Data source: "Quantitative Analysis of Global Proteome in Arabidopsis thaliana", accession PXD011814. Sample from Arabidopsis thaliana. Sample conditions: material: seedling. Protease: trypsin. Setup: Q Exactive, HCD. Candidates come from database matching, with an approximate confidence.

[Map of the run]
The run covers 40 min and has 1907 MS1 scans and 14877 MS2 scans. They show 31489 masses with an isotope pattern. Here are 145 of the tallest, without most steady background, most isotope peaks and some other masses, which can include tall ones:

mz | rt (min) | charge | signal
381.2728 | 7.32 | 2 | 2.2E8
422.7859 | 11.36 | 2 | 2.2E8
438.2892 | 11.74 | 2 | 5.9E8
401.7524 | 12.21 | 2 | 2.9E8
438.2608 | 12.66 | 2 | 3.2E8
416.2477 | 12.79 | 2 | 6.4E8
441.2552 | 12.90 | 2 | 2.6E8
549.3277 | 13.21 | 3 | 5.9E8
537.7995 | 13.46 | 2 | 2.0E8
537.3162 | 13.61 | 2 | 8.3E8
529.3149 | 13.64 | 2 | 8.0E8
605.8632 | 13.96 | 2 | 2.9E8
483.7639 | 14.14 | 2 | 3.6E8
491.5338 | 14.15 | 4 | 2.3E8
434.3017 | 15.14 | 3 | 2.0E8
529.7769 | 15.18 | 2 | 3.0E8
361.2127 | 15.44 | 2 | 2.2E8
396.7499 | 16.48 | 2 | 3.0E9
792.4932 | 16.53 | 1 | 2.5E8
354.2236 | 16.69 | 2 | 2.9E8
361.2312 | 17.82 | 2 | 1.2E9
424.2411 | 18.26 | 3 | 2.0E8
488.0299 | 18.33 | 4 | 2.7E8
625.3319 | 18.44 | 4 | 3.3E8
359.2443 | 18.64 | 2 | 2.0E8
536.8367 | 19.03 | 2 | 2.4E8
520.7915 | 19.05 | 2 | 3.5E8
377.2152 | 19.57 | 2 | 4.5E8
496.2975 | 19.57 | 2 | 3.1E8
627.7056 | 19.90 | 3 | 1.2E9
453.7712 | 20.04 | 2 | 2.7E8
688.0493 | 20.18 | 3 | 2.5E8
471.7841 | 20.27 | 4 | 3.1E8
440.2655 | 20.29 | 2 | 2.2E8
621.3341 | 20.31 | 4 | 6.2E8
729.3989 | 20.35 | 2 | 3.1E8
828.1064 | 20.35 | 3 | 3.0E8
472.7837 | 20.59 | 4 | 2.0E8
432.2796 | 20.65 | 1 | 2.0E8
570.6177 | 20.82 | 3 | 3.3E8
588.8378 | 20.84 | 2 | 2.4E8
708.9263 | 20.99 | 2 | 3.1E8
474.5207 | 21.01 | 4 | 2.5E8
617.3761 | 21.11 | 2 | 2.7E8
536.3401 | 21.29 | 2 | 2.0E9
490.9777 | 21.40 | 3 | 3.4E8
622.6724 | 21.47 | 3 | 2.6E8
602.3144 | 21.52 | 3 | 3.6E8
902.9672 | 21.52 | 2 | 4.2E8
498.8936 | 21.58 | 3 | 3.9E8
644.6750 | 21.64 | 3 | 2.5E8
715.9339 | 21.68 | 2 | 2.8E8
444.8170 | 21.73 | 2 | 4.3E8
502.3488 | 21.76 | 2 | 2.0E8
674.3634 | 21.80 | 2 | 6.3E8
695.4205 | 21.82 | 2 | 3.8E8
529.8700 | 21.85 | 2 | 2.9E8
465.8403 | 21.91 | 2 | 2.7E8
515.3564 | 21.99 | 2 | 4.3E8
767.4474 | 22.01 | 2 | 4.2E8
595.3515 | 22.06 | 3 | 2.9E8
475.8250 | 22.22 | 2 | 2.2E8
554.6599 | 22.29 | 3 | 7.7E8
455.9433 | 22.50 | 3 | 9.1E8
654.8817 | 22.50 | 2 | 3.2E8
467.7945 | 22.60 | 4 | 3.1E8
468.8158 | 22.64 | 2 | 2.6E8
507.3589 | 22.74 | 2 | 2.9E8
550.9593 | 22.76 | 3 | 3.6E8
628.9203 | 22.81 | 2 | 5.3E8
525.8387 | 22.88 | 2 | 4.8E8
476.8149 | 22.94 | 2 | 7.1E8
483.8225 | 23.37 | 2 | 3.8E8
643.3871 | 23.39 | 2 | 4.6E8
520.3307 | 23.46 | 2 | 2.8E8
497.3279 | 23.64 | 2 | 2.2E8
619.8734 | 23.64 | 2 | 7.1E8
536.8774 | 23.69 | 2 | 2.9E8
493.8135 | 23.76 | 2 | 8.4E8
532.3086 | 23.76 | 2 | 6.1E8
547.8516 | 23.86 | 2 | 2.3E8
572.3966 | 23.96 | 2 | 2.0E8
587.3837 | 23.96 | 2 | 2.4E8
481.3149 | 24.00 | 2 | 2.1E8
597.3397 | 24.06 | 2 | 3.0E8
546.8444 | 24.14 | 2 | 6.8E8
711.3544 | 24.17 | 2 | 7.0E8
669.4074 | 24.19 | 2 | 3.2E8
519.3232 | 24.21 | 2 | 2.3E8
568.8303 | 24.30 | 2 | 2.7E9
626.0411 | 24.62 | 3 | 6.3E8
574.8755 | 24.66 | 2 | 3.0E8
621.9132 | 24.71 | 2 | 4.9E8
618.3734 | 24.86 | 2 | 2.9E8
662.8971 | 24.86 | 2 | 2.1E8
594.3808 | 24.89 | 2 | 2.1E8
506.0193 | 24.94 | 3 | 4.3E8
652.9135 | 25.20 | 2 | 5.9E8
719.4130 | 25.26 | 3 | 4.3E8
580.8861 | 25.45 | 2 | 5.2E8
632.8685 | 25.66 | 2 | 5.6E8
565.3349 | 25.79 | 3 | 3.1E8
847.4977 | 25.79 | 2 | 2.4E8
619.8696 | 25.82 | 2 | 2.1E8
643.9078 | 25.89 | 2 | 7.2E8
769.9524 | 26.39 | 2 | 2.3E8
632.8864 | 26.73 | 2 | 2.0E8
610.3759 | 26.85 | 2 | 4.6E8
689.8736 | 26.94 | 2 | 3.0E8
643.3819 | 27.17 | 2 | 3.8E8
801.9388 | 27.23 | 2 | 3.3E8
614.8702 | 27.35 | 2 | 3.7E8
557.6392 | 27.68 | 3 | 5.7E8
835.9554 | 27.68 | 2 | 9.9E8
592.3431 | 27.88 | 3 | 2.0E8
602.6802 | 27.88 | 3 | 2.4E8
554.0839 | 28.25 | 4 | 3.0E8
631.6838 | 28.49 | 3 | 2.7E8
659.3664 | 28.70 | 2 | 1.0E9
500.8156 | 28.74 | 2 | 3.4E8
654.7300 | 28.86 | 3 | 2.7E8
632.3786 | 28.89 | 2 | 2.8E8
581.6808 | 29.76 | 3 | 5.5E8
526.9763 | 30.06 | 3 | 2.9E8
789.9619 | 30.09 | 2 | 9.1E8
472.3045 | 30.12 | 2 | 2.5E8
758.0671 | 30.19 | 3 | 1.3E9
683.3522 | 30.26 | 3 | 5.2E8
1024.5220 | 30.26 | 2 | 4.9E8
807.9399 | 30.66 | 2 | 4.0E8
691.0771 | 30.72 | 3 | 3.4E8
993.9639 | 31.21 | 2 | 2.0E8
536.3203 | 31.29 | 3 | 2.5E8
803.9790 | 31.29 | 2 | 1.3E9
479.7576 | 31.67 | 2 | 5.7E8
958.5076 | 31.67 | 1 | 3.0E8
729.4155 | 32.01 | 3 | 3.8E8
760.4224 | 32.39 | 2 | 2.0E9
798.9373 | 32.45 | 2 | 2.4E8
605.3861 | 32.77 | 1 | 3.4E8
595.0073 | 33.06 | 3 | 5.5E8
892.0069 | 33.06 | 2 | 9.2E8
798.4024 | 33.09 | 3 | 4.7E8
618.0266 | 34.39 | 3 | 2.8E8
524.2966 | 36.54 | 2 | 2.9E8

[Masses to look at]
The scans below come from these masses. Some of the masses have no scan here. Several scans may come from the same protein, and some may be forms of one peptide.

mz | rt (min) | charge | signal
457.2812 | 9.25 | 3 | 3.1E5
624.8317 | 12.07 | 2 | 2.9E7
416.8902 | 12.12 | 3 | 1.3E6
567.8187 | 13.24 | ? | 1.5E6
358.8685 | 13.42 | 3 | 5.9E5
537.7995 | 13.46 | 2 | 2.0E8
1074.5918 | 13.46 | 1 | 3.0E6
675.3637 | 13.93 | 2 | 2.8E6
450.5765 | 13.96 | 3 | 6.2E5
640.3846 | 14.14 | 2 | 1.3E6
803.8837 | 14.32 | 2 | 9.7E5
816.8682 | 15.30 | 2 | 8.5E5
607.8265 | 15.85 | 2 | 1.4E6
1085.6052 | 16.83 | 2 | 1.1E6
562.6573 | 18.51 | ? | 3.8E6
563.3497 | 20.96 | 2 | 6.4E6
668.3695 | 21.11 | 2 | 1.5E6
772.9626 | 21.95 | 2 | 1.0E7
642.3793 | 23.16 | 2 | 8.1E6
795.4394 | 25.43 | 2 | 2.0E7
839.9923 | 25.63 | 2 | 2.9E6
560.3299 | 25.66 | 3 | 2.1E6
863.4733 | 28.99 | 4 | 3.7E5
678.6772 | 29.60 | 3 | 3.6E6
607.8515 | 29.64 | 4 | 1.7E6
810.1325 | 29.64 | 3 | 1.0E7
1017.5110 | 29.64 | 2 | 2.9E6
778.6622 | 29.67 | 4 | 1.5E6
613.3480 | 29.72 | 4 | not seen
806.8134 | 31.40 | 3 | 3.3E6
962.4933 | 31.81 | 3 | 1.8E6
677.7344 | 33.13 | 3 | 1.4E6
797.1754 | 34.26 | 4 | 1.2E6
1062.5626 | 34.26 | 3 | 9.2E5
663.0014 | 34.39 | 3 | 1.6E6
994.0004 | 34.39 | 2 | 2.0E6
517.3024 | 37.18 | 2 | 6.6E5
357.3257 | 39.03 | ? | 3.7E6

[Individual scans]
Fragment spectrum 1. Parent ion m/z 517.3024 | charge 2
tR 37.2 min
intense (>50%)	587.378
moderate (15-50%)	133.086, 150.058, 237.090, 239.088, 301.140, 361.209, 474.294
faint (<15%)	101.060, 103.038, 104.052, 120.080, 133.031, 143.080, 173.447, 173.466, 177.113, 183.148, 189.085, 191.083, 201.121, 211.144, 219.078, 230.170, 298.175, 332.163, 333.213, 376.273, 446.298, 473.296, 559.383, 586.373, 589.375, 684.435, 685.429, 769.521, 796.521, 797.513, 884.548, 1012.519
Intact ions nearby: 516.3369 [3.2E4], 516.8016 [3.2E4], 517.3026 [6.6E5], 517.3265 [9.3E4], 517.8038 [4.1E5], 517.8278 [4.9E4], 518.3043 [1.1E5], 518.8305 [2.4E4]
Potential peptides: {"[+229.1629]-MLLPLSM": "99%"}
Protein: NADH-ubiquinone oxidoreductase chain (AXX17_At1g21410, A0A178W2D4)
Fragment annotation: 150.058 [y1+] | 237.090 [y2+] | 361.209 [b1+] | 474.294 [b2+] | 587.378 [b3+] | 684.435 [b4+] | 797.513 [b5+] | 884.548 [b6+] | 219.078 [y2-H2O+] | 332.163 [y3-H2O+] | 333.213 [a1+] | 446.298 [a2+] | 559.383 [a3+] | 769.521 [a5+] | 183.148 [int(LP-CO)] | 201.121 [int(LS)] | 211.144 [int(LP)] | 298.175 [int(PLS)] | 104.052 [imm. M] | 230.170 [tag ion]

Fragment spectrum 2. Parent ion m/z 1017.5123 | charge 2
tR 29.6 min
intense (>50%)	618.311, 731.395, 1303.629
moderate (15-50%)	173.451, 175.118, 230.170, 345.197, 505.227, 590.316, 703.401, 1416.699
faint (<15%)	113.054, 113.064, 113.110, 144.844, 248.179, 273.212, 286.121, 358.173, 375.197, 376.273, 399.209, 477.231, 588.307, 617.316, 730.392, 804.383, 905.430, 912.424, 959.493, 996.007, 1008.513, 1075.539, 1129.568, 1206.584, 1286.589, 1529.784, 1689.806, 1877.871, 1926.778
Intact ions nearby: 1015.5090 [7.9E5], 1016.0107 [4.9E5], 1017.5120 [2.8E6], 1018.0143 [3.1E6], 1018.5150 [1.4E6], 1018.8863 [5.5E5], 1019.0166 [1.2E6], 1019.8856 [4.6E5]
Potential peptides: {"[+229.1629]-DC[+57.0215]LLPMGITSENVAER": "99%"}
Protein: 3-ketoacyl-CoA thiolase 5, peroxisomal (KAT5, Q570C8)
Fragment annotation: 175.118 [y1+] | 375.197 [y3+] | 588.307 [y5+] | 804.383 [y7+] | 905.430 [y8+] | 1075.539 [y10+] | 1206.584 [y11+] | 1303.629 [y12+] | 1416.699 [y13+] | 1529.784 [y14+] | 1689.806 [y15+] | 345.197 [b1+] | 505.227 [b2+] | 618.311 [b3+] | 731.395 [b4+] | 959.493 [b6+] | 358.173 [y3-NH3+] | 1286.589 [y12-NH3+] | 477.231 [a2+] | 590.316 [a3+] | 703.401 [a4+] | 1008.513 [precursor-H2O++] | 286.121 [int(PMG)] | 230.170 [tag ion]

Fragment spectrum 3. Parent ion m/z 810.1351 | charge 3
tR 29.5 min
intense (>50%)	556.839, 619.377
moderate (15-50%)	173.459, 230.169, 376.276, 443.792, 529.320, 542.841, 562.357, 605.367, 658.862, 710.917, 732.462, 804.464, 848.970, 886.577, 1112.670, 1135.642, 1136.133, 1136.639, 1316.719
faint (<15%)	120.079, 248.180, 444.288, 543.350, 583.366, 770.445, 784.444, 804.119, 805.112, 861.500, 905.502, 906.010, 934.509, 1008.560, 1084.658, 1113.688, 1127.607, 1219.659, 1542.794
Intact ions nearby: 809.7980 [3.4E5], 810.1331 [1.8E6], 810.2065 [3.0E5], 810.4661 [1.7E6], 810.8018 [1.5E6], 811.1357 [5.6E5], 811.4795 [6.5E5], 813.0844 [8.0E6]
Potential peptides: {"[+229.1629]-GIEK[+229.1629]PEPPNFEIGWK[+229.1629]": "99%"}
Protein: Protein CHLORORESPIRATORY REDUCTION 41, chloroplastic (CRR41, Q9C685)
Fragment annotation: 376.276 [y1+] | 562.357 [y2+] | 619.377 [y3+] | 732.462 [y4+] | 861.500 [y5+] | 1008.560 [y6+] | 1219.659 [y8+] | 1316.719 [y9+] | 658.862 [y9++] | 1542.794 [y11+] | 529.320 [b3+] | 886.577 [b4+] | 443.792 [b4++] | 1112.670 [b6+] | 556.839 [b6++] | 605.367 [b7++] | 710.917 [b9++] | 784.444 [b10++] | 848.970 [b11++] | 905.502 [b12++] | 804.119 [precursor-H2O+++] | 804.464 [precursor-NH3+++] | 120.079 [imm. F] | 230.169 [tag ion] | 906.010 [b12++ iso1]

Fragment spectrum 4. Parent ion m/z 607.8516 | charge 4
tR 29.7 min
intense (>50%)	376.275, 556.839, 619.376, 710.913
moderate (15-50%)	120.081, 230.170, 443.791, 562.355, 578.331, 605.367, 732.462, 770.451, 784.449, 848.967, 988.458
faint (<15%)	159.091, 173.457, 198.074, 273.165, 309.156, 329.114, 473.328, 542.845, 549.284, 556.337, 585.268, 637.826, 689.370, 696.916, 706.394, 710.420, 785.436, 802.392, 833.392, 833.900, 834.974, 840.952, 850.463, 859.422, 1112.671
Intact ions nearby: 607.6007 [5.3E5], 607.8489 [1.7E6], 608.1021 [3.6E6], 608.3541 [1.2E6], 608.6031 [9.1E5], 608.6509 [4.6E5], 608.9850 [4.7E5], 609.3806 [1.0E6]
Same neutral mass as scan 3, in a different charge state and at about the same time. Recurring here: that scan's b7++, b9++, b10++, b11++, y1+, y2+, y3+ and y4+.
Potential peptides: {"[+229.1629]-GIEK[+229.1629]PEPPNFEIGWK[+229.1629]": "99%"}
Protein: Protein CHLORORESPIRATORY REDUCTION 41, chloroplastic (CRR41, Q9C685)
Fragment annotation: 376.275 [y1+] | 562.355 [y2+] | 619.376 [y3+] | 732.462 [y4+] | 443.791 [b4++] | 1112.671 [b6+] | 556.839 [b6++] | 605.367 [b7++] | 710.913 [b9++] | 784.449 [b10++] | 848.967 [b11++] | 273.165 [y2-NH3++] | 309.156 [int(PPN)] | 585.268 [int(PPNFE)] | 120.081 [imm. F] | 159.091 [imm. W] | 230.170 [tag ion]

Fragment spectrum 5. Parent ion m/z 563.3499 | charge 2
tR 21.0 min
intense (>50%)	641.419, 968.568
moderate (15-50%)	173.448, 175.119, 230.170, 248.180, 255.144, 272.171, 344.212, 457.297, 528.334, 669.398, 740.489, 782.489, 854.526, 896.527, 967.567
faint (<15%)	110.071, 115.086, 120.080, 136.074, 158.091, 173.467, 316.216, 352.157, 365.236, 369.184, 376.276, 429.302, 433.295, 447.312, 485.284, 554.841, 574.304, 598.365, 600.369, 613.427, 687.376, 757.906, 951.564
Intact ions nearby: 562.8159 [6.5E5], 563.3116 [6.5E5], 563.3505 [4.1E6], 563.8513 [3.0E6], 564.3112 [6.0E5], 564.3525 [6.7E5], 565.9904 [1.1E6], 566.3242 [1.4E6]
Potential peptides: {"[+229.1629]-NLALVNPR": "65%", "[+229.1629]-NIALVNPR": "35%"}
Mass alone cannot separate the I and L versions.
Protein: Nitrate reductase [NADH] 2 (NIA2, P11035) (or a close relative)
Fragment annotation for the first candidate: 175.119 [y1+] | 272.171 [y2+] | 485.284 [y4+] | 598.365 [y5+] | 669.398 [y6+] | 782.489 [y7+] | 344.212 [b1+] | 457.297 [b2+] | 528.334 [b3+] | 641.419 [b4+] | 740.489 [b5+] | 854.526 [b6+] | 158.091 [y1-NH3+] | 255.144 [y2-NH3+] | 369.184 [y3-NH3+] | 316.216 [a1+] | 429.302 [a2+] | 554.841 [precursor-NH3++] | 230.170 [tag ion]

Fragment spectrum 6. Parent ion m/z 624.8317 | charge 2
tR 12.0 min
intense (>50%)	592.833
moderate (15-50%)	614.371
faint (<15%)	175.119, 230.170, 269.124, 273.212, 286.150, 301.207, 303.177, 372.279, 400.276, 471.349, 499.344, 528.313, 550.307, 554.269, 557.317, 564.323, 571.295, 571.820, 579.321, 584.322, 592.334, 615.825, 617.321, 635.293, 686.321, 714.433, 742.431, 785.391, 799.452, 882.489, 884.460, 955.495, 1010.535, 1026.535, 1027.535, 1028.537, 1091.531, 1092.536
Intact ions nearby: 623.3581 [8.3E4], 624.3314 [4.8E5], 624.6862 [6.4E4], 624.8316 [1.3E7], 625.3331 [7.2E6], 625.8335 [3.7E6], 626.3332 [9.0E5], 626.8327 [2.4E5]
Potential peptides: {"[+229.1629]-AVVDQGM[+15.9949]QR": "99%"}
Protein: Small ribosomal subunit protein uS11c (rps11, P56802)
Fragment annotation: 175.119 [y1+] | 303.177 [y2+] | 635.293 [y5+] | 301.207 [b1+] | 400.276 [b2+] | 499.344 [b3+] | 614.371 [b4+] | 742.431 [b5+] | 799.452 [b6+] | 286.150 [y2-NH3+] | 571.295 [y5-CH4SO+] | 686.321 [y6-CH4SO+] | 785.391 [y7-CH4SO+] | 884.460 [y8-CH4SO+] | 882.489 [b7-CH4SO+] | 273.212 [a1+] | 372.279 [a2+] | 471.349 [a3+] | 714.433 [a5+] | 592.833 [precursor-CH4SO++] | 615.825 [precursor-H2O++] | 230.170 [tag ion]

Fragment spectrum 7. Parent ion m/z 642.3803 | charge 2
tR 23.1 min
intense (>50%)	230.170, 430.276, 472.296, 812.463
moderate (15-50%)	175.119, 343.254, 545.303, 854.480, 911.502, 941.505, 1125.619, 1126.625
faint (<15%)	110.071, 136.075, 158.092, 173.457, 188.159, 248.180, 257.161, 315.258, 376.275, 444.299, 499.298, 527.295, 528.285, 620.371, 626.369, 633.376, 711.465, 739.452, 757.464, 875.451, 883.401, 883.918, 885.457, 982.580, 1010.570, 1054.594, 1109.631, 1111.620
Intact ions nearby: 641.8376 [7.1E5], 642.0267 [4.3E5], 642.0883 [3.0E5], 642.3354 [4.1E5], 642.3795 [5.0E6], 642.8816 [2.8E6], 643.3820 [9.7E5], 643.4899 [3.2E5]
Potential peptides: {"[+229.1629]-LEPGLN[+0.9840]GVVR": "99%"}
Protein: Nitrate reductase [NADH] 2 (NIA2, P11035)
Fragment annotation: 175.119 [y1+] | 430.276 [y4+] | 545.303 [y5+] | 812.463 [y8+] | 941.505 [y9+] | 343.254 [b1+] | 472.296 [b2+] | 626.369 [b4+] | 739.452 [b5+] | 854.480 [b6+] | 911.502 [b7+] | 1010.570 [b8+] | 1109.631 [b9+] | 158.092 [y1-NH3+] | 257.161 [y2-NH3+] | 315.258 [a1+] | 444.299 [a2+] | 982.580 [a8+] | 633.376 [precursor-H2O++] | 230.170 [tag ion]

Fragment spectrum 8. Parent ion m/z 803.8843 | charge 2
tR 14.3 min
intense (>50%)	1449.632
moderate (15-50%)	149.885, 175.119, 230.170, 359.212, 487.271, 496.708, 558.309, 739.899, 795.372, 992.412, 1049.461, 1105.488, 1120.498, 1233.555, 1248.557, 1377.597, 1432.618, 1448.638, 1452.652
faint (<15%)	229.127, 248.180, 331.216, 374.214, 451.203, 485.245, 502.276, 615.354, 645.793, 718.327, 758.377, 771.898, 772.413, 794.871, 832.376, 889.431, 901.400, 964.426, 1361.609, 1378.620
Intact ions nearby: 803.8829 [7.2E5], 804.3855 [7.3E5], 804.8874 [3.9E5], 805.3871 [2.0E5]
Potential peptides: {"[+229.1629]-Q[+0.9840]QAC[+57.0215]NC[+57.0215]IQGAAR": "99%"}
Protein: Non-specific lipid-transfer protein 1 (LTP1, Q42589)
Fragment annotation: 175.119 [y1+] | 374.214 [y4+] | 502.276 [y5+] | 615.354 [y6+] | 889.431 [y8+] | 1049.461 [y9+] | 1120.498 [y10+] | 1248.557 [y11+] | 359.212 [b1+] | 487.271 [b2+] | 558.309 [b3+] | 832.376 [b5+] | 992.412 [b6+] | 1105.488 [b7+] | 1233.555 [b8+] | 1361.609 [b10+] | 229.127 [y2-NH3+] | 485.245 [y5-NH3+] | 331.216 [a1+] | 795.372 [precursor-NH3++] | 230.170 [tag ion]

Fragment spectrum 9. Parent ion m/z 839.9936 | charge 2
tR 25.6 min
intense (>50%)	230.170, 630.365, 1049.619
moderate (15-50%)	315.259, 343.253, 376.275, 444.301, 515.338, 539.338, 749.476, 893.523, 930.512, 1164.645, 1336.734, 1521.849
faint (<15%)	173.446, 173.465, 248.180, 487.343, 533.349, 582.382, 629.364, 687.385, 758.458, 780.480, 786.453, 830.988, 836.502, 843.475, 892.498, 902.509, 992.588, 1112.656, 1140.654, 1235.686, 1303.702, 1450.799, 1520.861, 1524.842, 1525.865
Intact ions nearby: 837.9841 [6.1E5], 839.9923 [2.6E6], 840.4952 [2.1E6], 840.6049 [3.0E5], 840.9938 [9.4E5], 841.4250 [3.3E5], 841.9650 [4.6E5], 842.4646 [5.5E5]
Potential peptides: {"[+229.1629]-LTAN[+0.9840]GVGSPIYK[+229.1629]": "99%"}
Protein: WD-40 repeat-containing protein MSI4 (MSI4, O22607)
Fragment annotation: 376.275 [y1+] | 539.338 [y2+] | 749.476 [y4+] | 836.502 [y5+] | 893.523 [y6+] | 992.588 [y7+] | 1049.619 [y8+] | 1164.645 [y9+] | 1235.686 [y10+] | 1336.734 [y11+] | 343.253 [b1+] | 444.301 [b2+] | 515.338 [b3+] | 630.365 [b4+] | 687.385 [b5+] | 786.453 [b6+] | 843.475 [b7+] | 930.512 [b8+] | 1140.654 [b10+] | 1303.702 [b11+] | 315.259 [a1+] | 487.343 [a3+] | 758.458 [a6+] | 902.509 [a8+] | 1112.656 [a10+] | 830.988 [precursor-H2O++] | 230.170 [tag ion]

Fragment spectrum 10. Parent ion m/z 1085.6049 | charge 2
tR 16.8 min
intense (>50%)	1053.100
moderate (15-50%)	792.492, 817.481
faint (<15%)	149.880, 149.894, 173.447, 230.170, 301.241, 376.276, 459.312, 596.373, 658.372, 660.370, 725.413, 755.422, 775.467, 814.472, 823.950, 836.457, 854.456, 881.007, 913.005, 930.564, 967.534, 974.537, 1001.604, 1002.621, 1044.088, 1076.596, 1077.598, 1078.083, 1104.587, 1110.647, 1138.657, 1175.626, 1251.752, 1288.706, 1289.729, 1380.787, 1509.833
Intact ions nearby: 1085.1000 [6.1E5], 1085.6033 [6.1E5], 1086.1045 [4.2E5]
Potential peptides: unassigned

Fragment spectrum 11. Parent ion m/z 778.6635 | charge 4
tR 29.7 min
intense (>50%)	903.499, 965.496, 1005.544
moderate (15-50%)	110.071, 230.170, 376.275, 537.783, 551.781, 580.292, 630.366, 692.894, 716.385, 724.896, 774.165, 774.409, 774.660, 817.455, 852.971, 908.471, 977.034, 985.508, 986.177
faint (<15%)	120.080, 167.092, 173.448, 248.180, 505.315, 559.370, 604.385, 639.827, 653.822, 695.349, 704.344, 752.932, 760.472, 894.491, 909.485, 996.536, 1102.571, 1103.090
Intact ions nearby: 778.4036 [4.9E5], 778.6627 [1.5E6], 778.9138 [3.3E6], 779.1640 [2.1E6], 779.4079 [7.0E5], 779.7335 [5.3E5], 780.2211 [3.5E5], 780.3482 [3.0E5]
Potential peptides: {"[+229.1629]-SLAEFMGHGFTAEEEEK[+229.1629]GVVEK[+229.1629]": "99%"}
Protein: Cytosolic sulfotransferase 18 (SOT18, Q9C9C9)
Fragment annotation: 376.275 [y1+] | 505.315 [y2+] | 604.385 [y3+] | 760.472 [y5+] | 559.370 [y6++] | 752.932 [y9++] | 817.455 [y10++] | 852.971 [y11++] | 903.499 [y12++] | 977.034 [y13++] | 1005.544 [y14++] | 716.385 [y15+++] | 630.366 [b4+] | 908.471 [b6+] | 965.496 [b7+] | 551.781 [b8++] | 580.292 [b9++] | 653.822 [b10++] | 704.344 [b11++] | 894.491 [y12-H2O++] | 996.536 [y14-H2O++] | 695.349 [b11-H2O++] | 774.165 [precursor-H2O++++] | 774.409 [precursor-NH3++++] | 110.071 [imm. H] | 120.080 [imm. F] | 230.170 [tag ion] | 774.660 [precursor-NH3++++ iso1]

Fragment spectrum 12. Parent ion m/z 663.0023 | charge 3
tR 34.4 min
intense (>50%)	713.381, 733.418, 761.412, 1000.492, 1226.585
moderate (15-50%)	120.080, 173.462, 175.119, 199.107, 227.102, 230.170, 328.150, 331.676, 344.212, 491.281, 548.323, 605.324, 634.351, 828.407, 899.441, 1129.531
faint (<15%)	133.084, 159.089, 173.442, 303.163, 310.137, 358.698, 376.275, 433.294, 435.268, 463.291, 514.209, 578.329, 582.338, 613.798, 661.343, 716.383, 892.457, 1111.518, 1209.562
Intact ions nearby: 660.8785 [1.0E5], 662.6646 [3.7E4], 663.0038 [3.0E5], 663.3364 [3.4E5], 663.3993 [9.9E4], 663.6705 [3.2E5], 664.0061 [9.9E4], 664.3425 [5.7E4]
Potential peptides: {"[+229.1629]-NFNGVPETADMFFLR": "99%"}
Protein: Tetraspanin-3 (TET3, Q9M1E7)
Fragment annotation: 175.119 [y1+] | 435.268 [y3+] | 582.338 [y4+] | 713.381 [y5+] | 828.407 [y6+] | 899.441 [y7+] | 1000.492 [y8+] | 1129.531 [y9+] | 1226.585 [y10+] | 613.798 [y10++] | 344.212 [b1+] | 491.281 [b2+] | 605.324 [b3+] | 761.412 [b5+] | 1111.518 [y9-H2O+] | 1209.562 [y10-NH3+] | 463.291 [a2+] | 733.418 [a5+] | 199.107 [int(PE-CO)] | 227.102 [int(PE)] | 310.137 [int(PET-H2O)] | 328.150 [int(PET)] | 120.080 [imm. F] | 230.170 [tag ion]

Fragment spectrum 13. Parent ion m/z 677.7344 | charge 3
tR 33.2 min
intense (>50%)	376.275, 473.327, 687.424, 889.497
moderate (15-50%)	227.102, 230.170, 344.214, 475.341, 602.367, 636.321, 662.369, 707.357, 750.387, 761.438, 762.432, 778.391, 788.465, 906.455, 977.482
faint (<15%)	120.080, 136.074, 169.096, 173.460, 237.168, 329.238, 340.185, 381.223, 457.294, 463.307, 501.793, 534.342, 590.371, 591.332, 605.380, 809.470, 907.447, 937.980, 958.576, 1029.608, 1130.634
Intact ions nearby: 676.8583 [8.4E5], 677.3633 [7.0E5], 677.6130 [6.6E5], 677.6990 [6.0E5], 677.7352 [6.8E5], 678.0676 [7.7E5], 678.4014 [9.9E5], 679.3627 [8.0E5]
Potential peptides: {"[+229.1629]-VFDAVQIAGITPDVK[+229.1629]": "99%"}
Protein: Pentatricopeptide repeat-containing protein At1g01970 (At1g01970, Q9LPC4)
Fragment annotation: 376.275 [y1+] | 475.341 [y2+] | 590.371 [y3+] | 687.424 [y4+] | 344.214 [y4++] | 788.465 [y5+] | 958.576 [y7+] | 1029.608 [y8+] | 329.238 [b1+] | 591.332 [b3+] | 662.369 [b4+] | 761.438 [b5+] | 889.497 [b6+] | 1130.634 [b9+] | 120.080 [imm. F] | 230.170 [tag ion]

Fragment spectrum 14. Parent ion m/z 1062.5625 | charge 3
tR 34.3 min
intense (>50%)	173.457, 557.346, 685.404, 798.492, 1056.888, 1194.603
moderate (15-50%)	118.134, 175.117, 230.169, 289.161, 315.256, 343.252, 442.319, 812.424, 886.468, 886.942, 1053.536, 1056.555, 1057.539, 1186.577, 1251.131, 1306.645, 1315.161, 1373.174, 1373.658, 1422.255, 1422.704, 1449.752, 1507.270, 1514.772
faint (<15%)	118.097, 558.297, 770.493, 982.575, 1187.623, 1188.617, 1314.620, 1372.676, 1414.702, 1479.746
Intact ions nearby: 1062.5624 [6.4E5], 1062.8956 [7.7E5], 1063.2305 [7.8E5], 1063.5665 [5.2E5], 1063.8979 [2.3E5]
Potential peptides: {"[+229.1629]-LVDQLPSVFGEVGQGVSEFRPSPLENR": "90%"}
Protein: Initiation factor 4F subunit (DUF1350) (T18D12_110, Q9M236)
Fragment annotation: 175.117 [y1+] | 289.161 [y2+] | 812.424 [y7+] | 558.297 [y9++] | 1194.603 [y22++] | 1251.131 [y23++] | 1315.161 [y24++] | 1372.676 [y25++] | 343.252 [b1+] | 442.319 [b2+] | 557.346 [b3+] | 685.404 [b4+] | 798.492 [b5+] | 982.575 [b7+] | 1187.623 [b20++] | 1314.620 [y11-NH3+] | 1306.645 [y24-NH3++] | 315.256 [a1+] | 770.493 [a5+] | 1056.555 [precursor-H2O+++] | 1056.888 [precursor-NH3+++] | 230.169 [tag ion] | 1373.174 [y25++ iso1]

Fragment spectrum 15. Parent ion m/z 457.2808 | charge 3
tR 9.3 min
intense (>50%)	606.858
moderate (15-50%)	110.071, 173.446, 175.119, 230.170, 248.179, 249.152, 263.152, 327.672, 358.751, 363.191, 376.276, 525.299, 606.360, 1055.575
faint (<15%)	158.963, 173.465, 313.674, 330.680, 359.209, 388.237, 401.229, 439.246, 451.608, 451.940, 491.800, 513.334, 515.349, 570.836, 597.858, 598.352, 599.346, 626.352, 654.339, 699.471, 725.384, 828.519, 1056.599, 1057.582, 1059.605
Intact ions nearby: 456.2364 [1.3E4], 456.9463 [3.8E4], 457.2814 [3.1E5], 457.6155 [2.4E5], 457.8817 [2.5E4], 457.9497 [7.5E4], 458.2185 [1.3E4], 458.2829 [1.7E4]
Potential peptides: {"[+229.1629]-ASHEAIK[+229.1629]R": "95%"}
Protein: KDEL-tailed cysteine endopeptidase CEP3 (CEP3, Q9STL5)
Fragment annotation: 175.119 [y1+] | 358.751 [y4++] | 491.800 [y6++] | 388.237 [b2+] | 525.299 [b3+] | 263.152 [b3++] | 654.339 [b4+] | 327.672 [b4++] | 725.384 [b5+] | 363.191 [b5++] | 515.349 [y2-NH3+] | 699.471 [y4-NH3+] | 828.519 [y5-NH3+] | 451.608 [precursor-NH3+++] | 110.071 [imm. H] | 230.170 [tag ion] | 451.940 [precursor-NH3+++ iso1]

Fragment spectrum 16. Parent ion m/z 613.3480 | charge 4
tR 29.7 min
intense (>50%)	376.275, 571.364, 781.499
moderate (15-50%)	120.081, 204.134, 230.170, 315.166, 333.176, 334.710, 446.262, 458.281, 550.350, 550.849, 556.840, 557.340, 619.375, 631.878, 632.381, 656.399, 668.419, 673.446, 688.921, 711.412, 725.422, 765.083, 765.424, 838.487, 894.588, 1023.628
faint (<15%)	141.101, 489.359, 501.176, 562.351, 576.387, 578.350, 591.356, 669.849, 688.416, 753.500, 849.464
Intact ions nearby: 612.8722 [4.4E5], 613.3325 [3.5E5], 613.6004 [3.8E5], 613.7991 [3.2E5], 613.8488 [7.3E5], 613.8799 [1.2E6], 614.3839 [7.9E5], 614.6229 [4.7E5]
Potential peptides: {"[+229.1629]-GIEK[+229.1629]PEPPNFEIGWK[+229.1629] plus a sodium ion in place of a proton (+21.982 Da), site not determined": "40%"}
Protein: Protein CHLORORESPIRATORY REDUCTION 41, chloroplastic (CRR41, Q9C685), if the peptide is right
Fragment annotation: 376.275 [y1+] | 562.351 [y2+] | 619.375 [y3+] | 669.849 [y9++] | 556.840 [b6++] | 120.081 [imm. F] | 230.170 [tag ion] | 557.340 [b6++ iso1]

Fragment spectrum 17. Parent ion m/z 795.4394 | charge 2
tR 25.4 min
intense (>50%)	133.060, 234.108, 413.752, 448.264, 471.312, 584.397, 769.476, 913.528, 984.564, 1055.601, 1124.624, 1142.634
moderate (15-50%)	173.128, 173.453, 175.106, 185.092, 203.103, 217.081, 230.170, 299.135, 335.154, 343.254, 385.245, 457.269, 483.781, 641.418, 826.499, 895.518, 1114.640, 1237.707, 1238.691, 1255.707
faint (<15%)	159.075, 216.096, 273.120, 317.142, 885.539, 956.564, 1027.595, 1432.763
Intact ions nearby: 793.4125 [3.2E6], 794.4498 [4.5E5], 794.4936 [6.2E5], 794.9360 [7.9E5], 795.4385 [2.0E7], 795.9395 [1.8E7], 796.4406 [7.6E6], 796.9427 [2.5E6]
Potential peptides: {"[+229.1629]-IQLGQGSAASITTN": "99%"}
Protein: Mitochondrial dicarboxylate/tricarboxylate transporter DTC (DTC, Q9C5M0)
Fragment annotation: 133.060 [y1+] | 234.108 [y2+] | 335.154 [y3+] | 343.254 [b1+] | 471.312 [b2+] | 584.397 [b3+] | 641.418 [b4+] | 769.476 [b5+] | 826.499 [b6+] | 913.528 [b7+] | 984.564 [b8+] | 1055.601 [b9+] | 1142.634 [b10+] | 1255.707 [b11+] | 216.096 [y2-H2O+] | 217.081 [y2-NH3+] | 317.142 [y3-H2O+] | 895.518 [b7-H2O+] | 1124.624 [b10-H2O+] | 1237.707 [b11-H2O+] | 1238.691 [b11-NH3+] | 885.539 [a7+] | 956.564 [a8+] | 1114.640 [a10+] | 159.075 [int(SA)] | 175.106 [int(TT-CO)] | 185.092 [int(TT-H2O)] | 203.103 [int(TT)] | 273.120 [int(QGS)] | 230.170 [tag ion]

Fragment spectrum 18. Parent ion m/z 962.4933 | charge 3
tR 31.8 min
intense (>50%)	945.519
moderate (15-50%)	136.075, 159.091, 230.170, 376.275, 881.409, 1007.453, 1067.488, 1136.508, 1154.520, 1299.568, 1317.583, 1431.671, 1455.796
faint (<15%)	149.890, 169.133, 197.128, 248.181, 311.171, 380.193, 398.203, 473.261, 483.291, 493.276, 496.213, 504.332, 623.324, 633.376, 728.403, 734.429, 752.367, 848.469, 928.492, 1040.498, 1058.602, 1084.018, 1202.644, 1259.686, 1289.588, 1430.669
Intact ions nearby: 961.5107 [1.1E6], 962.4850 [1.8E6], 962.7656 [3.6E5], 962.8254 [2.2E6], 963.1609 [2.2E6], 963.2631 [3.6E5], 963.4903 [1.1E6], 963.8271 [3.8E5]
Potential peptides: {"[+229.1629]-TYEEEWSYIPVGGSLPNTEQK[+229.1629]": "99%"}
Protein: Lycopene epsilon cyclase, chloroplastic (LUT2, Q38932)
Fragment annotation: 376.275 [y1+] | 504.332 [y2+] | 633.376 [y3+] | 734.429 [y4+] | 848.469 [y5+] | 945.519 [y6+] | 473.261 [y6++] | 1058.602 [y7+] | 1259.686 [y10+] | 1455.796 [y12+] | 728.403 [y12++] | 623.324 [b3+] | 752.367 [b4+] | 881.409 [b5+] | 1067.488 [b6+] | 1154.520 [b7+] | 1317.583 [b8+] | 1430.669 [b9+] | 928.492 [y6-NH3+] | 1136.508 [b7-H2O+] | 1299.568 [b8-H2O+] | 1289.588 [a8+] | 169.133 [int(PV-CO)] | 197.128 [int(PV)] | 311.171 [int(PVGG)] | 398.203 [int(PVGGS)] | 136.075 [imm. Y] | 159.091 [imm. W] | 230.170 [tag ion] | 1431.671 [b9+ iso1]

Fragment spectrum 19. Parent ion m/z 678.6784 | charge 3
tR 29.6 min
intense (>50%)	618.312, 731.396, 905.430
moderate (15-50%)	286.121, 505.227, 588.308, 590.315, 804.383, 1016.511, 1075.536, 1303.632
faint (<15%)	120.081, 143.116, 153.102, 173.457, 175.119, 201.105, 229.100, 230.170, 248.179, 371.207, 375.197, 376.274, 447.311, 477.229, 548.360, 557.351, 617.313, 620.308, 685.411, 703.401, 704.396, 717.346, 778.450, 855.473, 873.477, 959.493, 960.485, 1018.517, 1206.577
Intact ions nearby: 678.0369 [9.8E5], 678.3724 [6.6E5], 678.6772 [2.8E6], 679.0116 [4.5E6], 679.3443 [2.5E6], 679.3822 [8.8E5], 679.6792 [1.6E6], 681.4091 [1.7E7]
The same neutral mass as scan 2, in a different charge state and at about the same time. Shared peaks include that scan's y1+, y3+, y5+, y7+, y8+, y10+, y11+ and y12+.
Potential peptides: {"[+229.1629]-DC[+57.0215]LLPMGITSENVAER": "99%"}
Protein: 3-ketoacyl-CoA thiolase 5, peroxisomal (KAT5, Q570C8)
Fragment annotation: 175.119 [y1+] | 375.197 [y3+] | 588.308 [y5+] | 717.346 [y6+] | 804.383 [y7+] | 905.430 [y8+] | 1018.517 [y9+] | 1075.536 [y10+] | 1206.577 [y11+] | 1303.632 [y12+] | 505.227 [b2+] | 618.312 [b3+] | 731.396 [b4+] | 959.493 [b6+] | 1016.511 [b7+] | 477.229 [a2+] | 590.315 [a3+] | 703.401 [a4+] | 201.105 [int(PM-CO)] | 229.100 [int(PM)] | 286.121 [int(PMG)] | 230.170 [tag ion]

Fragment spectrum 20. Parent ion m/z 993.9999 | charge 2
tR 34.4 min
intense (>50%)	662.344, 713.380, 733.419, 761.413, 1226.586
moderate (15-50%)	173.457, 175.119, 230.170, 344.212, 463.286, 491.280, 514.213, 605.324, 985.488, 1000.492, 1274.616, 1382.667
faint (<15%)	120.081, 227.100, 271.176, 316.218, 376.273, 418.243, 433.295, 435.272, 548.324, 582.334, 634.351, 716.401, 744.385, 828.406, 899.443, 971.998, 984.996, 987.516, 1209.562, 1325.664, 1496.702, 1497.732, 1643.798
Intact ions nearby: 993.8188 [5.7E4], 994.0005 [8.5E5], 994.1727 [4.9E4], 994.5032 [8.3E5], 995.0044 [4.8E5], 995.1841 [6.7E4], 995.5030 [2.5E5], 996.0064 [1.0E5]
Same neutral mass as scan 12, in a different charge state and at about the same time. The peaks in common include that scan's y1+, y3+, y4+, y5+, y6+, y7+, y8+ and y10+.
Potential peptides: {"[+229.1629]-NFNGVPETADMFFLR": "99%"}
Protein: Tetraspanin-3 (TET3, Q9M1E7)
Fragment annotation: 175.119 [y1+] | 435.272 [y3+] | 582.334 [y4+] | 713.380 [y5+] | 828.406 [y6+] | 899.443 [y7+] | 1000.492 [y8+] | 1226.586 [y10+] | 1325.664 [y11+] | 1382.667 [y12+] | 1496.702 [y13+] | 1643.798 [y14+] | 344.212 [b1+] | 491.280 [b2+] | 605.324 [b3+] | 662.344 [b4+] | 761.413 [b5+] | 987.516 [b7+] | 1274.616 [b10+] | 271.176 [y2-NH3+] | 418.243 [y3-NH3+] | 1209.562 [y10-NH3+] | 744.385 [b5-NH3+] | 316.218 [a1+] | 463.286 [a2+] | 634.351 [a4+] | 733.419 [a5+] | 984.996 [precursor-H2O++] | 985.488 [precursor-NH3++] | 227.100 [int(PE)] | 514.213 [int(PETAD)] | 120.081 [imm. F] | 230.170 [tag ion]

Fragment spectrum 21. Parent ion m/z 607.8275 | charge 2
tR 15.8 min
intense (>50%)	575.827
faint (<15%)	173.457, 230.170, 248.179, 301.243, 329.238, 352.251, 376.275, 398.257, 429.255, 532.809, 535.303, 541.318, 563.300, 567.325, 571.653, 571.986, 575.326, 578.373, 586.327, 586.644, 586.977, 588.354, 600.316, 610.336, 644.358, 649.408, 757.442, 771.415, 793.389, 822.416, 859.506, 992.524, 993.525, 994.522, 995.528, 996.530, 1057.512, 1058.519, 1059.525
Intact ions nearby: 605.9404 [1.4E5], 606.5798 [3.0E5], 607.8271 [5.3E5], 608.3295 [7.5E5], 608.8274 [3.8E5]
Potential peptides: none found

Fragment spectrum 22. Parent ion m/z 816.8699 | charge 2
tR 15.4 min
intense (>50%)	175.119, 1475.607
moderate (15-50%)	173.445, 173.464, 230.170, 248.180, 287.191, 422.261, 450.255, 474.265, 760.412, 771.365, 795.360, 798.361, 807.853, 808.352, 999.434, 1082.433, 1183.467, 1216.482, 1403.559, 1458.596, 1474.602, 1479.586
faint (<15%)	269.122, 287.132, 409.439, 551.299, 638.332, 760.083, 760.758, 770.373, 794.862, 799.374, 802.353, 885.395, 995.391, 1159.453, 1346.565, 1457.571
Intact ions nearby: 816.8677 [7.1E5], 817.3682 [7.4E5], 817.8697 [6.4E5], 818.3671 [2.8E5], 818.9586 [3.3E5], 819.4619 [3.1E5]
Potential peptides: {"[+229.1629]-GYTSC[+57.0215]SNC[+57.0215]GIER": "99%"}
Protein: Zinc knuckle (CCHC-type) family protein (At5g20220, A0A1P8BB42)
Fragment annotation: 175.119 [y1+] | 474.265 [y4+] | 995.391 [y8+] | 1082.433 [y9+] | 1183.467 [y10+] | 1346.565 [y11+] | 287.191 [b1+] | 450.255 [b2+] | 551.299 [b3+] | 638.332 [b4+] | 798.361 [b5+] | 885.395 [b6+] | 999.434 [b7+] | 1159.453 [b8+] | 1216.482 [b9+] | 1458.596 [b11+] | 287.132 [y2-NH3+] | 422.261 [a2+] | 807.853 [precursor-H2O++] | 808.352 [precursor-NH3++] | 230.170 [tag ion]

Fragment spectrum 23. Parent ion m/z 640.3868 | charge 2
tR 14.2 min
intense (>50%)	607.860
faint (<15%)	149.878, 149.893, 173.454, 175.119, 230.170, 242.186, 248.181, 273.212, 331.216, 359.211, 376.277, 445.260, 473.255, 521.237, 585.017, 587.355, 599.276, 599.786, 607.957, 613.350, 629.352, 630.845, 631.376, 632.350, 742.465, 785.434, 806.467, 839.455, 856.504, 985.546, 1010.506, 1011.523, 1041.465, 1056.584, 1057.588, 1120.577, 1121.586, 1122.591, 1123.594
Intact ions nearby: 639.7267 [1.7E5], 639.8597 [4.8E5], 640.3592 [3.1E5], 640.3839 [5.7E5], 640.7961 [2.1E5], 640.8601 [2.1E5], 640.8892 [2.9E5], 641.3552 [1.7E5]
Potential peptides: {"[+229.1629]-SASVAATSK[+229.1629]": "25%"}
Protein: Probable transmembrane GTPase FZO-like, chloroplastic (FZL, Q1KPV0), if the peptide is right
Fragment annotation: 376.277 [y1+] | 631.376 [precursor-H2O++] | 230.170 [tag ion]

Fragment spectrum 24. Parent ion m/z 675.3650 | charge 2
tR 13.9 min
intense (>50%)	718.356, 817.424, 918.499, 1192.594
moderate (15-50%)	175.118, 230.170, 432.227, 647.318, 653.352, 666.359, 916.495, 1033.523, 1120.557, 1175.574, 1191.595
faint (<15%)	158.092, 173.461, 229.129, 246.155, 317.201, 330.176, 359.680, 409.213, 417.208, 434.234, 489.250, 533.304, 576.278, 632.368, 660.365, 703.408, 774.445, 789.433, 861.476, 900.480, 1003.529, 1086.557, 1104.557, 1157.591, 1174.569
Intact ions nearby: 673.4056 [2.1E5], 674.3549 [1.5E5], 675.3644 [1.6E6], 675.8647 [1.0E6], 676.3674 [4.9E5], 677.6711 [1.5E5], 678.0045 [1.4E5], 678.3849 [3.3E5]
Potential peptides: {"[+229.1629]-SDGSAAVVSTAR": "99%"}
Protein: Uncharacterized protein (AN1_LOCUS10104, A0A654EZE2)
Fragment annotation: 175.118 [y1+] | 246.155 [y2+] | 434.234 [y4+] | 533.304 [y5+] | 632.368 [y6+] | 703.408 [y7+] | 774.445 [y8+] | 861.476 [y9+] | 918.499 [y10+] | 1033.523 [y11+] | 317.201 [b1+] | 432.227 [b2+] | 489.250 [b3+] | 576.278 [b4+] | 647.318 [b5+] | 718.356 [b6+] | 817.424 [b7+] | 916.495 [b8+] | 1003.529 [b9+] | 158.092 [y1-NH3+] | 229.129 [y2-NH3+] | 330.176 [y3-NH3+] | 417.208 [y4-NH3+] | 900.480 [y10-H2O+] | 1086.557 [b10-H2O+] | 1157.591 [b11-H2O+] | 789.433 [a7+] | 666.359 [precursor-H2O++] | 230.170 [tag ion]

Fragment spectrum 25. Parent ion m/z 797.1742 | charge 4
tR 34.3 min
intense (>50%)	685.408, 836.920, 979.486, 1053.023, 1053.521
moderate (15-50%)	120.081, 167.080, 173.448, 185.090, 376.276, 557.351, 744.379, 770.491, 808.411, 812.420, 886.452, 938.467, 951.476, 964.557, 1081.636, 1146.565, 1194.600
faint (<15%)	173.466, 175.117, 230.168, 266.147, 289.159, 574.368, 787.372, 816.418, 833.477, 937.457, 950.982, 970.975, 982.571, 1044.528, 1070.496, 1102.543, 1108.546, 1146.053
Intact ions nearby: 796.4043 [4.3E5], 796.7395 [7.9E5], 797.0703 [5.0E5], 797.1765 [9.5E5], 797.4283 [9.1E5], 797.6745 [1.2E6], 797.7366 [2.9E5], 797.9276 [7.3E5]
Same neutral mass as scan 14, at another charge and at about the same time. Recurring here: that scan's b3+, b4+, b7+, y1+, y2+, y7+ and y22++.
Potential peptides: {"[+229.1629]-LVDQLPSVFGEVGQGVSEFRPSPLENR": "99%"}
Protein: Initiation factor 4F subunit (DUF1350) (T18D12_110, Q9M236)
Fragment annotation: 175.117 [y1+] | 289.159 [y2+] | 266.147 [y4++] | 812.420 [y7+] | 744.379 [y13++] | 808.411 [y14++] | 836.920 [y15++] | 886.452 [y16++] | 950.982 [y17++] | 979.486 [y18++] | 1053.023 [y19++] | 1102.543 [y20++] | 1146.053 [y21++] | 1194.600 [y22++] | 557.351 [b3+] | 685.408 [b4+] | 982.571 [b7+] | 1081.636 [b8+] | 970.975 [y18-NH3++] | 1044.528 [y19-NH3++] | 964.557 [b7-H2O+] | 167.080 [int(PS-H2O)] | 185.090 [int(PS)] | 120.081 [imm. F] | 230.168 [tag ion] | 951.476 [y17++ iso1] | 1053.521 [y19++ iso1] | 1146.565 [y21++ iso1]

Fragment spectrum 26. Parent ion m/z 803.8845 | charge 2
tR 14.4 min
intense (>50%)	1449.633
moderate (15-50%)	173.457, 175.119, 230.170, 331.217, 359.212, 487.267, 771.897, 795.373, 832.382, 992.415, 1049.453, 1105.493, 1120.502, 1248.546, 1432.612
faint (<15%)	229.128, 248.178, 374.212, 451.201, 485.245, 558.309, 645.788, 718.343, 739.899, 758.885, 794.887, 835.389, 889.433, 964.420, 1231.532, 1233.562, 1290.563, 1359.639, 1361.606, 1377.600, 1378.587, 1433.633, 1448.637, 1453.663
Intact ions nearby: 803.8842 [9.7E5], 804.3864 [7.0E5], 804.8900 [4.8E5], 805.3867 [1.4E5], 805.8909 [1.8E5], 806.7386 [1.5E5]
Same precursor as scan 8 and at about the same time. Recurring here: that scan's b8+, b10+, y1+, y4+, y8+, y9+, y10+ and y11+.
Potential peptides: {"[+229.1629]-Q[+0.9840]QAC[+57.0215]NC[+57.0215]IQGAAR": "99%"}
Protein: Non-specific lipid-transfer protein 1 (LTP1, Q42589)
Fragment annotation: 175.119 [y1+] | 374.212 [y4+] | 889.433 [y8+] | 1049.453 [y9+] | 1120.502 [y10+] | 1248.546 [y11+] | 359.212 [b1+] | 487.267 [b2+] | 558.309 [b3+] | 718.343 [b4+] | 832.382 [b5+] | 992.415 [b6+] | 1105.493 [b7+] | 1233.562 [b8+] | 1290.563 [b9+] | 1361.606 [b10+] | 229.128 [y2-NH3+] | 485.245 [y5-NH3+] | 1231.532 [y11-NH3+] | 331.217 [a1+] | 964.420 [a6+] | 794.887 [precursor-H2O++] | 795.373 [precursor-NH3++] | 230.170 [tag ion]

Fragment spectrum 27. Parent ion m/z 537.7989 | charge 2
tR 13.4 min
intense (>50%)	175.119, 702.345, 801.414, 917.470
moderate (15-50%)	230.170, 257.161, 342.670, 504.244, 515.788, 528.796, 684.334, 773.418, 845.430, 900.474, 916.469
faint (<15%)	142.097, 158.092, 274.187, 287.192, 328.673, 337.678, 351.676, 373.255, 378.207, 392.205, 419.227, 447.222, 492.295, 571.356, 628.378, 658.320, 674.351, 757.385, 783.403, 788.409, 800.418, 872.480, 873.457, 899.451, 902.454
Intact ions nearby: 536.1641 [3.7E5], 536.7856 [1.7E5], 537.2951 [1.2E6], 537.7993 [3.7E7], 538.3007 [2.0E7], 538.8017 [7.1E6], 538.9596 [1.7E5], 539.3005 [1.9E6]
Potential peptides: {"[+229.1629]-GC[+57.0215]GPTVVR": "99%"}
Protein: Mitochondrial dicarboxylate/tricarboxylate transporter DTC (DTC, Q9C5M0)
Fragment annotation: 175.119 [y1+] | 274.187 [y2+] | 373.255 [y3+] | 571.356 [y5+] | 628.378 [y6+] | 788.409 [y7+] | 287.192 [b1+] | 447.222 [b2+] | 504.244 [b3+] | 702.345 [b5+] | 801.414 [b6+] | 900.474 [b7+] | 158.092 [y1-NH3+] | 257.161 [y2-NH3+] | 684.334 [b5-H2O+] | 783.403 [b6-H2O+] | 419.227 [a2+] | 674.351 [a5+] | 773.418 [a6+] | 872.480 [a7+] | 528.796 [precursor-H2O++] | 230.170 [tag ion]

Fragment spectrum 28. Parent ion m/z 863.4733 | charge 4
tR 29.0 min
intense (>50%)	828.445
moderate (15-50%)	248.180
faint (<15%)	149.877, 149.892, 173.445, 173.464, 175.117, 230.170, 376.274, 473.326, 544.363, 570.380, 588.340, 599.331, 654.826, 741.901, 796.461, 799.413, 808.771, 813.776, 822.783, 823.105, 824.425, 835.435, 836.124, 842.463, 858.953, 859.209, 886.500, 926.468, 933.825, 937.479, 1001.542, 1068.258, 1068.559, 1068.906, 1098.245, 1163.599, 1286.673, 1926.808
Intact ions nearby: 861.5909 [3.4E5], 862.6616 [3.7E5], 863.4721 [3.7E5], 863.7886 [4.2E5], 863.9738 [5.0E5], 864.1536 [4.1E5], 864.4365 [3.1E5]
Potential peptides: no peptide assigned

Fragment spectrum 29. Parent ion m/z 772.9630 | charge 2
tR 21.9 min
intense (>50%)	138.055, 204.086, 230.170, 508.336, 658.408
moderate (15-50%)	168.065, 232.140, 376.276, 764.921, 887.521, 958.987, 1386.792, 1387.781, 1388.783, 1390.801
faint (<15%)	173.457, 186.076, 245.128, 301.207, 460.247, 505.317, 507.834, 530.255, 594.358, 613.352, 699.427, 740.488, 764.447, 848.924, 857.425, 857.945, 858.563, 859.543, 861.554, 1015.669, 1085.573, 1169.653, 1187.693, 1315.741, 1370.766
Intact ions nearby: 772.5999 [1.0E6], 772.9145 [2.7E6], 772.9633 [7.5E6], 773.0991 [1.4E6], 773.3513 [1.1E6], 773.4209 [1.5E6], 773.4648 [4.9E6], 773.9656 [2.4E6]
Potential peptides: not identified

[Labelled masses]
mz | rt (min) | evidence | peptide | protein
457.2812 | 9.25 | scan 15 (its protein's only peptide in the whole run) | [+229.1629]-ASHEAIK[+229.1629]R | CEP3 (rests on one peptide)
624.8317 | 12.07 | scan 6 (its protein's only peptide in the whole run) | [+229.1629]-AVVDQGM[+15.9949]QR | rps11 (rests on one peptide)
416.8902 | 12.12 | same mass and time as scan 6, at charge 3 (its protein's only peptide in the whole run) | [+229.1629]-AVVDQGM[+15.9949]QR | rps11 (rests on one peptide)
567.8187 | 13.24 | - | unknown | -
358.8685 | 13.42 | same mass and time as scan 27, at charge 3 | [+229.1629]-GC[+57.0215]GPTVVR | DTC
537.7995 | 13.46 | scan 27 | [+229.1629]-GC[+57.0215]GPTVVR | DTC
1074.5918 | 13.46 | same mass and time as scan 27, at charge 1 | [+229.1629]-GC[+57.0215]GPTVVR | DTC
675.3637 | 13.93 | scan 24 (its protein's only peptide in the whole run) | [+229.1629]-SDGSAAVVSTAR | Uncharacterized protein (A0A654EZE2) (rests on one peptide)
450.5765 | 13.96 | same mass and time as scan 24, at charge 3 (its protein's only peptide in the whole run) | [+229.1629]-SDGSAAVVSTAR | Uncharacterized protein (A0A654EZE2) (rests on one peptide)
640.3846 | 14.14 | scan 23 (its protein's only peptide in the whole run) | [+229.1629]-SASVAATSK[+229.1629] (only a guess) | FZL, if the peptide is right (rests on one peptide)
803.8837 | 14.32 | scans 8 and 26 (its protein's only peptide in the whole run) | [+229.1629]-Q[+0.9840]QAC[+57.0215]NC[+57.0215]IQGAAR | LTP1 (rests on one peptide)
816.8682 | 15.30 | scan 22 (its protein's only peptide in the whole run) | [+229.1629]-GYTSC[+57.0215]SNC[+57.0215]GIER | Zinc knuckle (CCHC-type) family protein (A0A1P8BB42) (rests on one peptide)
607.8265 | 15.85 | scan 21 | unknown | -
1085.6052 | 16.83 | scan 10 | unknown | -
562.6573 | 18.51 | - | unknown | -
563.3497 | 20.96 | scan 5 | [+229.1629]-NLALVNPR (I or L uncertain) | NIA2 (or a close relative)
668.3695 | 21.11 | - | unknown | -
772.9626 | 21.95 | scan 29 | unknown | -
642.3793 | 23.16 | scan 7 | [+229.1629]-LEPGLN[+0.9840]GVVR | NIA2
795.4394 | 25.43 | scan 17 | [+229.1629]-IQLGQGSAASITTN | DTC
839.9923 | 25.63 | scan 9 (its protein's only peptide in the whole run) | [+229.1629]-LTAN[+0.9840]GVGSPIYK[+229.1629] | MSI4 (rests on one peptide)
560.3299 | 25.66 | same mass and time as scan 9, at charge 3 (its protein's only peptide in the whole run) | [+229.1629]-LTAN[+0.9840]GVGSPIYK[+229.1629] | MSI4 (rests on one peptide)
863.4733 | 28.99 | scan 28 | unknown | -
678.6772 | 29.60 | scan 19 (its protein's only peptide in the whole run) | [+229.1629]-DC[+57.0215]LLPMGITSENVAER | KAT5 (rests on one peptide)
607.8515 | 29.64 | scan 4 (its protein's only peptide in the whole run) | [+229.1629]-GIEK[+229.1629]PEPPNFEIGWK[+229.1629] | CRR41 (rests on one peptide)
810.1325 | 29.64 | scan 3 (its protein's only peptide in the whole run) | [+229.1629]-GIEK[+229.1629]PEPPNFEIGWK[+229.1629] | CRR41 (rests on one peptide)
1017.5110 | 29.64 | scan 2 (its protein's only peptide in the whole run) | [+229.1629]-DC[+57.0215]LLPMGITSENVAER | KAT5 (rests on one peptide)
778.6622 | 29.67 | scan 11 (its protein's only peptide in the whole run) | [+229.1629]-SLAEFMGHGFTAEEEEK[+229.1629]GVVEK[+229.1629] | SOT18 (rests on one peptide)
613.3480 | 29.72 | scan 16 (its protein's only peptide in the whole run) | [+229.1629]-GIEK[+229.1629]PEPPNFEIGWK[+229.1629] plus a sodium ion in place of a proton (+21.982 Da), site not determined (only a guess) | CRR41, if the peptide is right (rests on one peptide)
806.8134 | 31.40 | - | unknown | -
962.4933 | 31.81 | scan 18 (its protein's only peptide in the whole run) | [+229.1629]-TYEEEWSYIPVGGSLPNTEQK[+229.1629] | LUT2 (rests on one peptide)
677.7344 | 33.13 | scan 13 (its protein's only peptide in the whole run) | [+229.1629]-VFDAVQIAGITPDVK[+229.1629] | At1g01970 (rests on one peptide)
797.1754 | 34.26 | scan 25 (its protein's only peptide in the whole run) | [+229.1629]-LVDQLPSVFGEVGQGVSEFRPSPLENR | Initiation factor 4F subunit (DUF1350) (Q9M236) (rests on one peptide)
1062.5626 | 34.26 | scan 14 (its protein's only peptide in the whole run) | [+229.1629]-LVDQLPSVFGEVGQGVSEFRPSPLENR | Initiation factor 4F subunit (DUF1350) (Q9M236) (rests on one peptide)
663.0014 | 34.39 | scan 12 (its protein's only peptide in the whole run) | [+229.1629]-NFNGVPETADMFFLR | TET3 (rests on one peptide)
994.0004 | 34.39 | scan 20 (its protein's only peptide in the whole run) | [+229.1629]-NFNGVPETADMFFLR | TET3 (rests on one peptide)
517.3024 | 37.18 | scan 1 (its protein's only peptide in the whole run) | [+229.1629]-MLLPLSM | NADH-ubiquinone oxidoreductase chain (A0A178W2D4) (rests on one peptide)
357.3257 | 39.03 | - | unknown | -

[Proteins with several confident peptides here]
- Scans 5 and 7: 2 peptides of Nitrate reductase [NADH] 2 (NIA2, P11035). These scans cover residues 13-22 and 653-660 of its 917 residues. 1 of the peptides could also come from a close relative.
- Scans 17 and 27: 2 peptides of Mitochondrial dicarboxylate/tricarboxylate transporter DTC (DTC, Q9C5M0). These scans cover residues 42-55 and 169-176 of its 298 residues.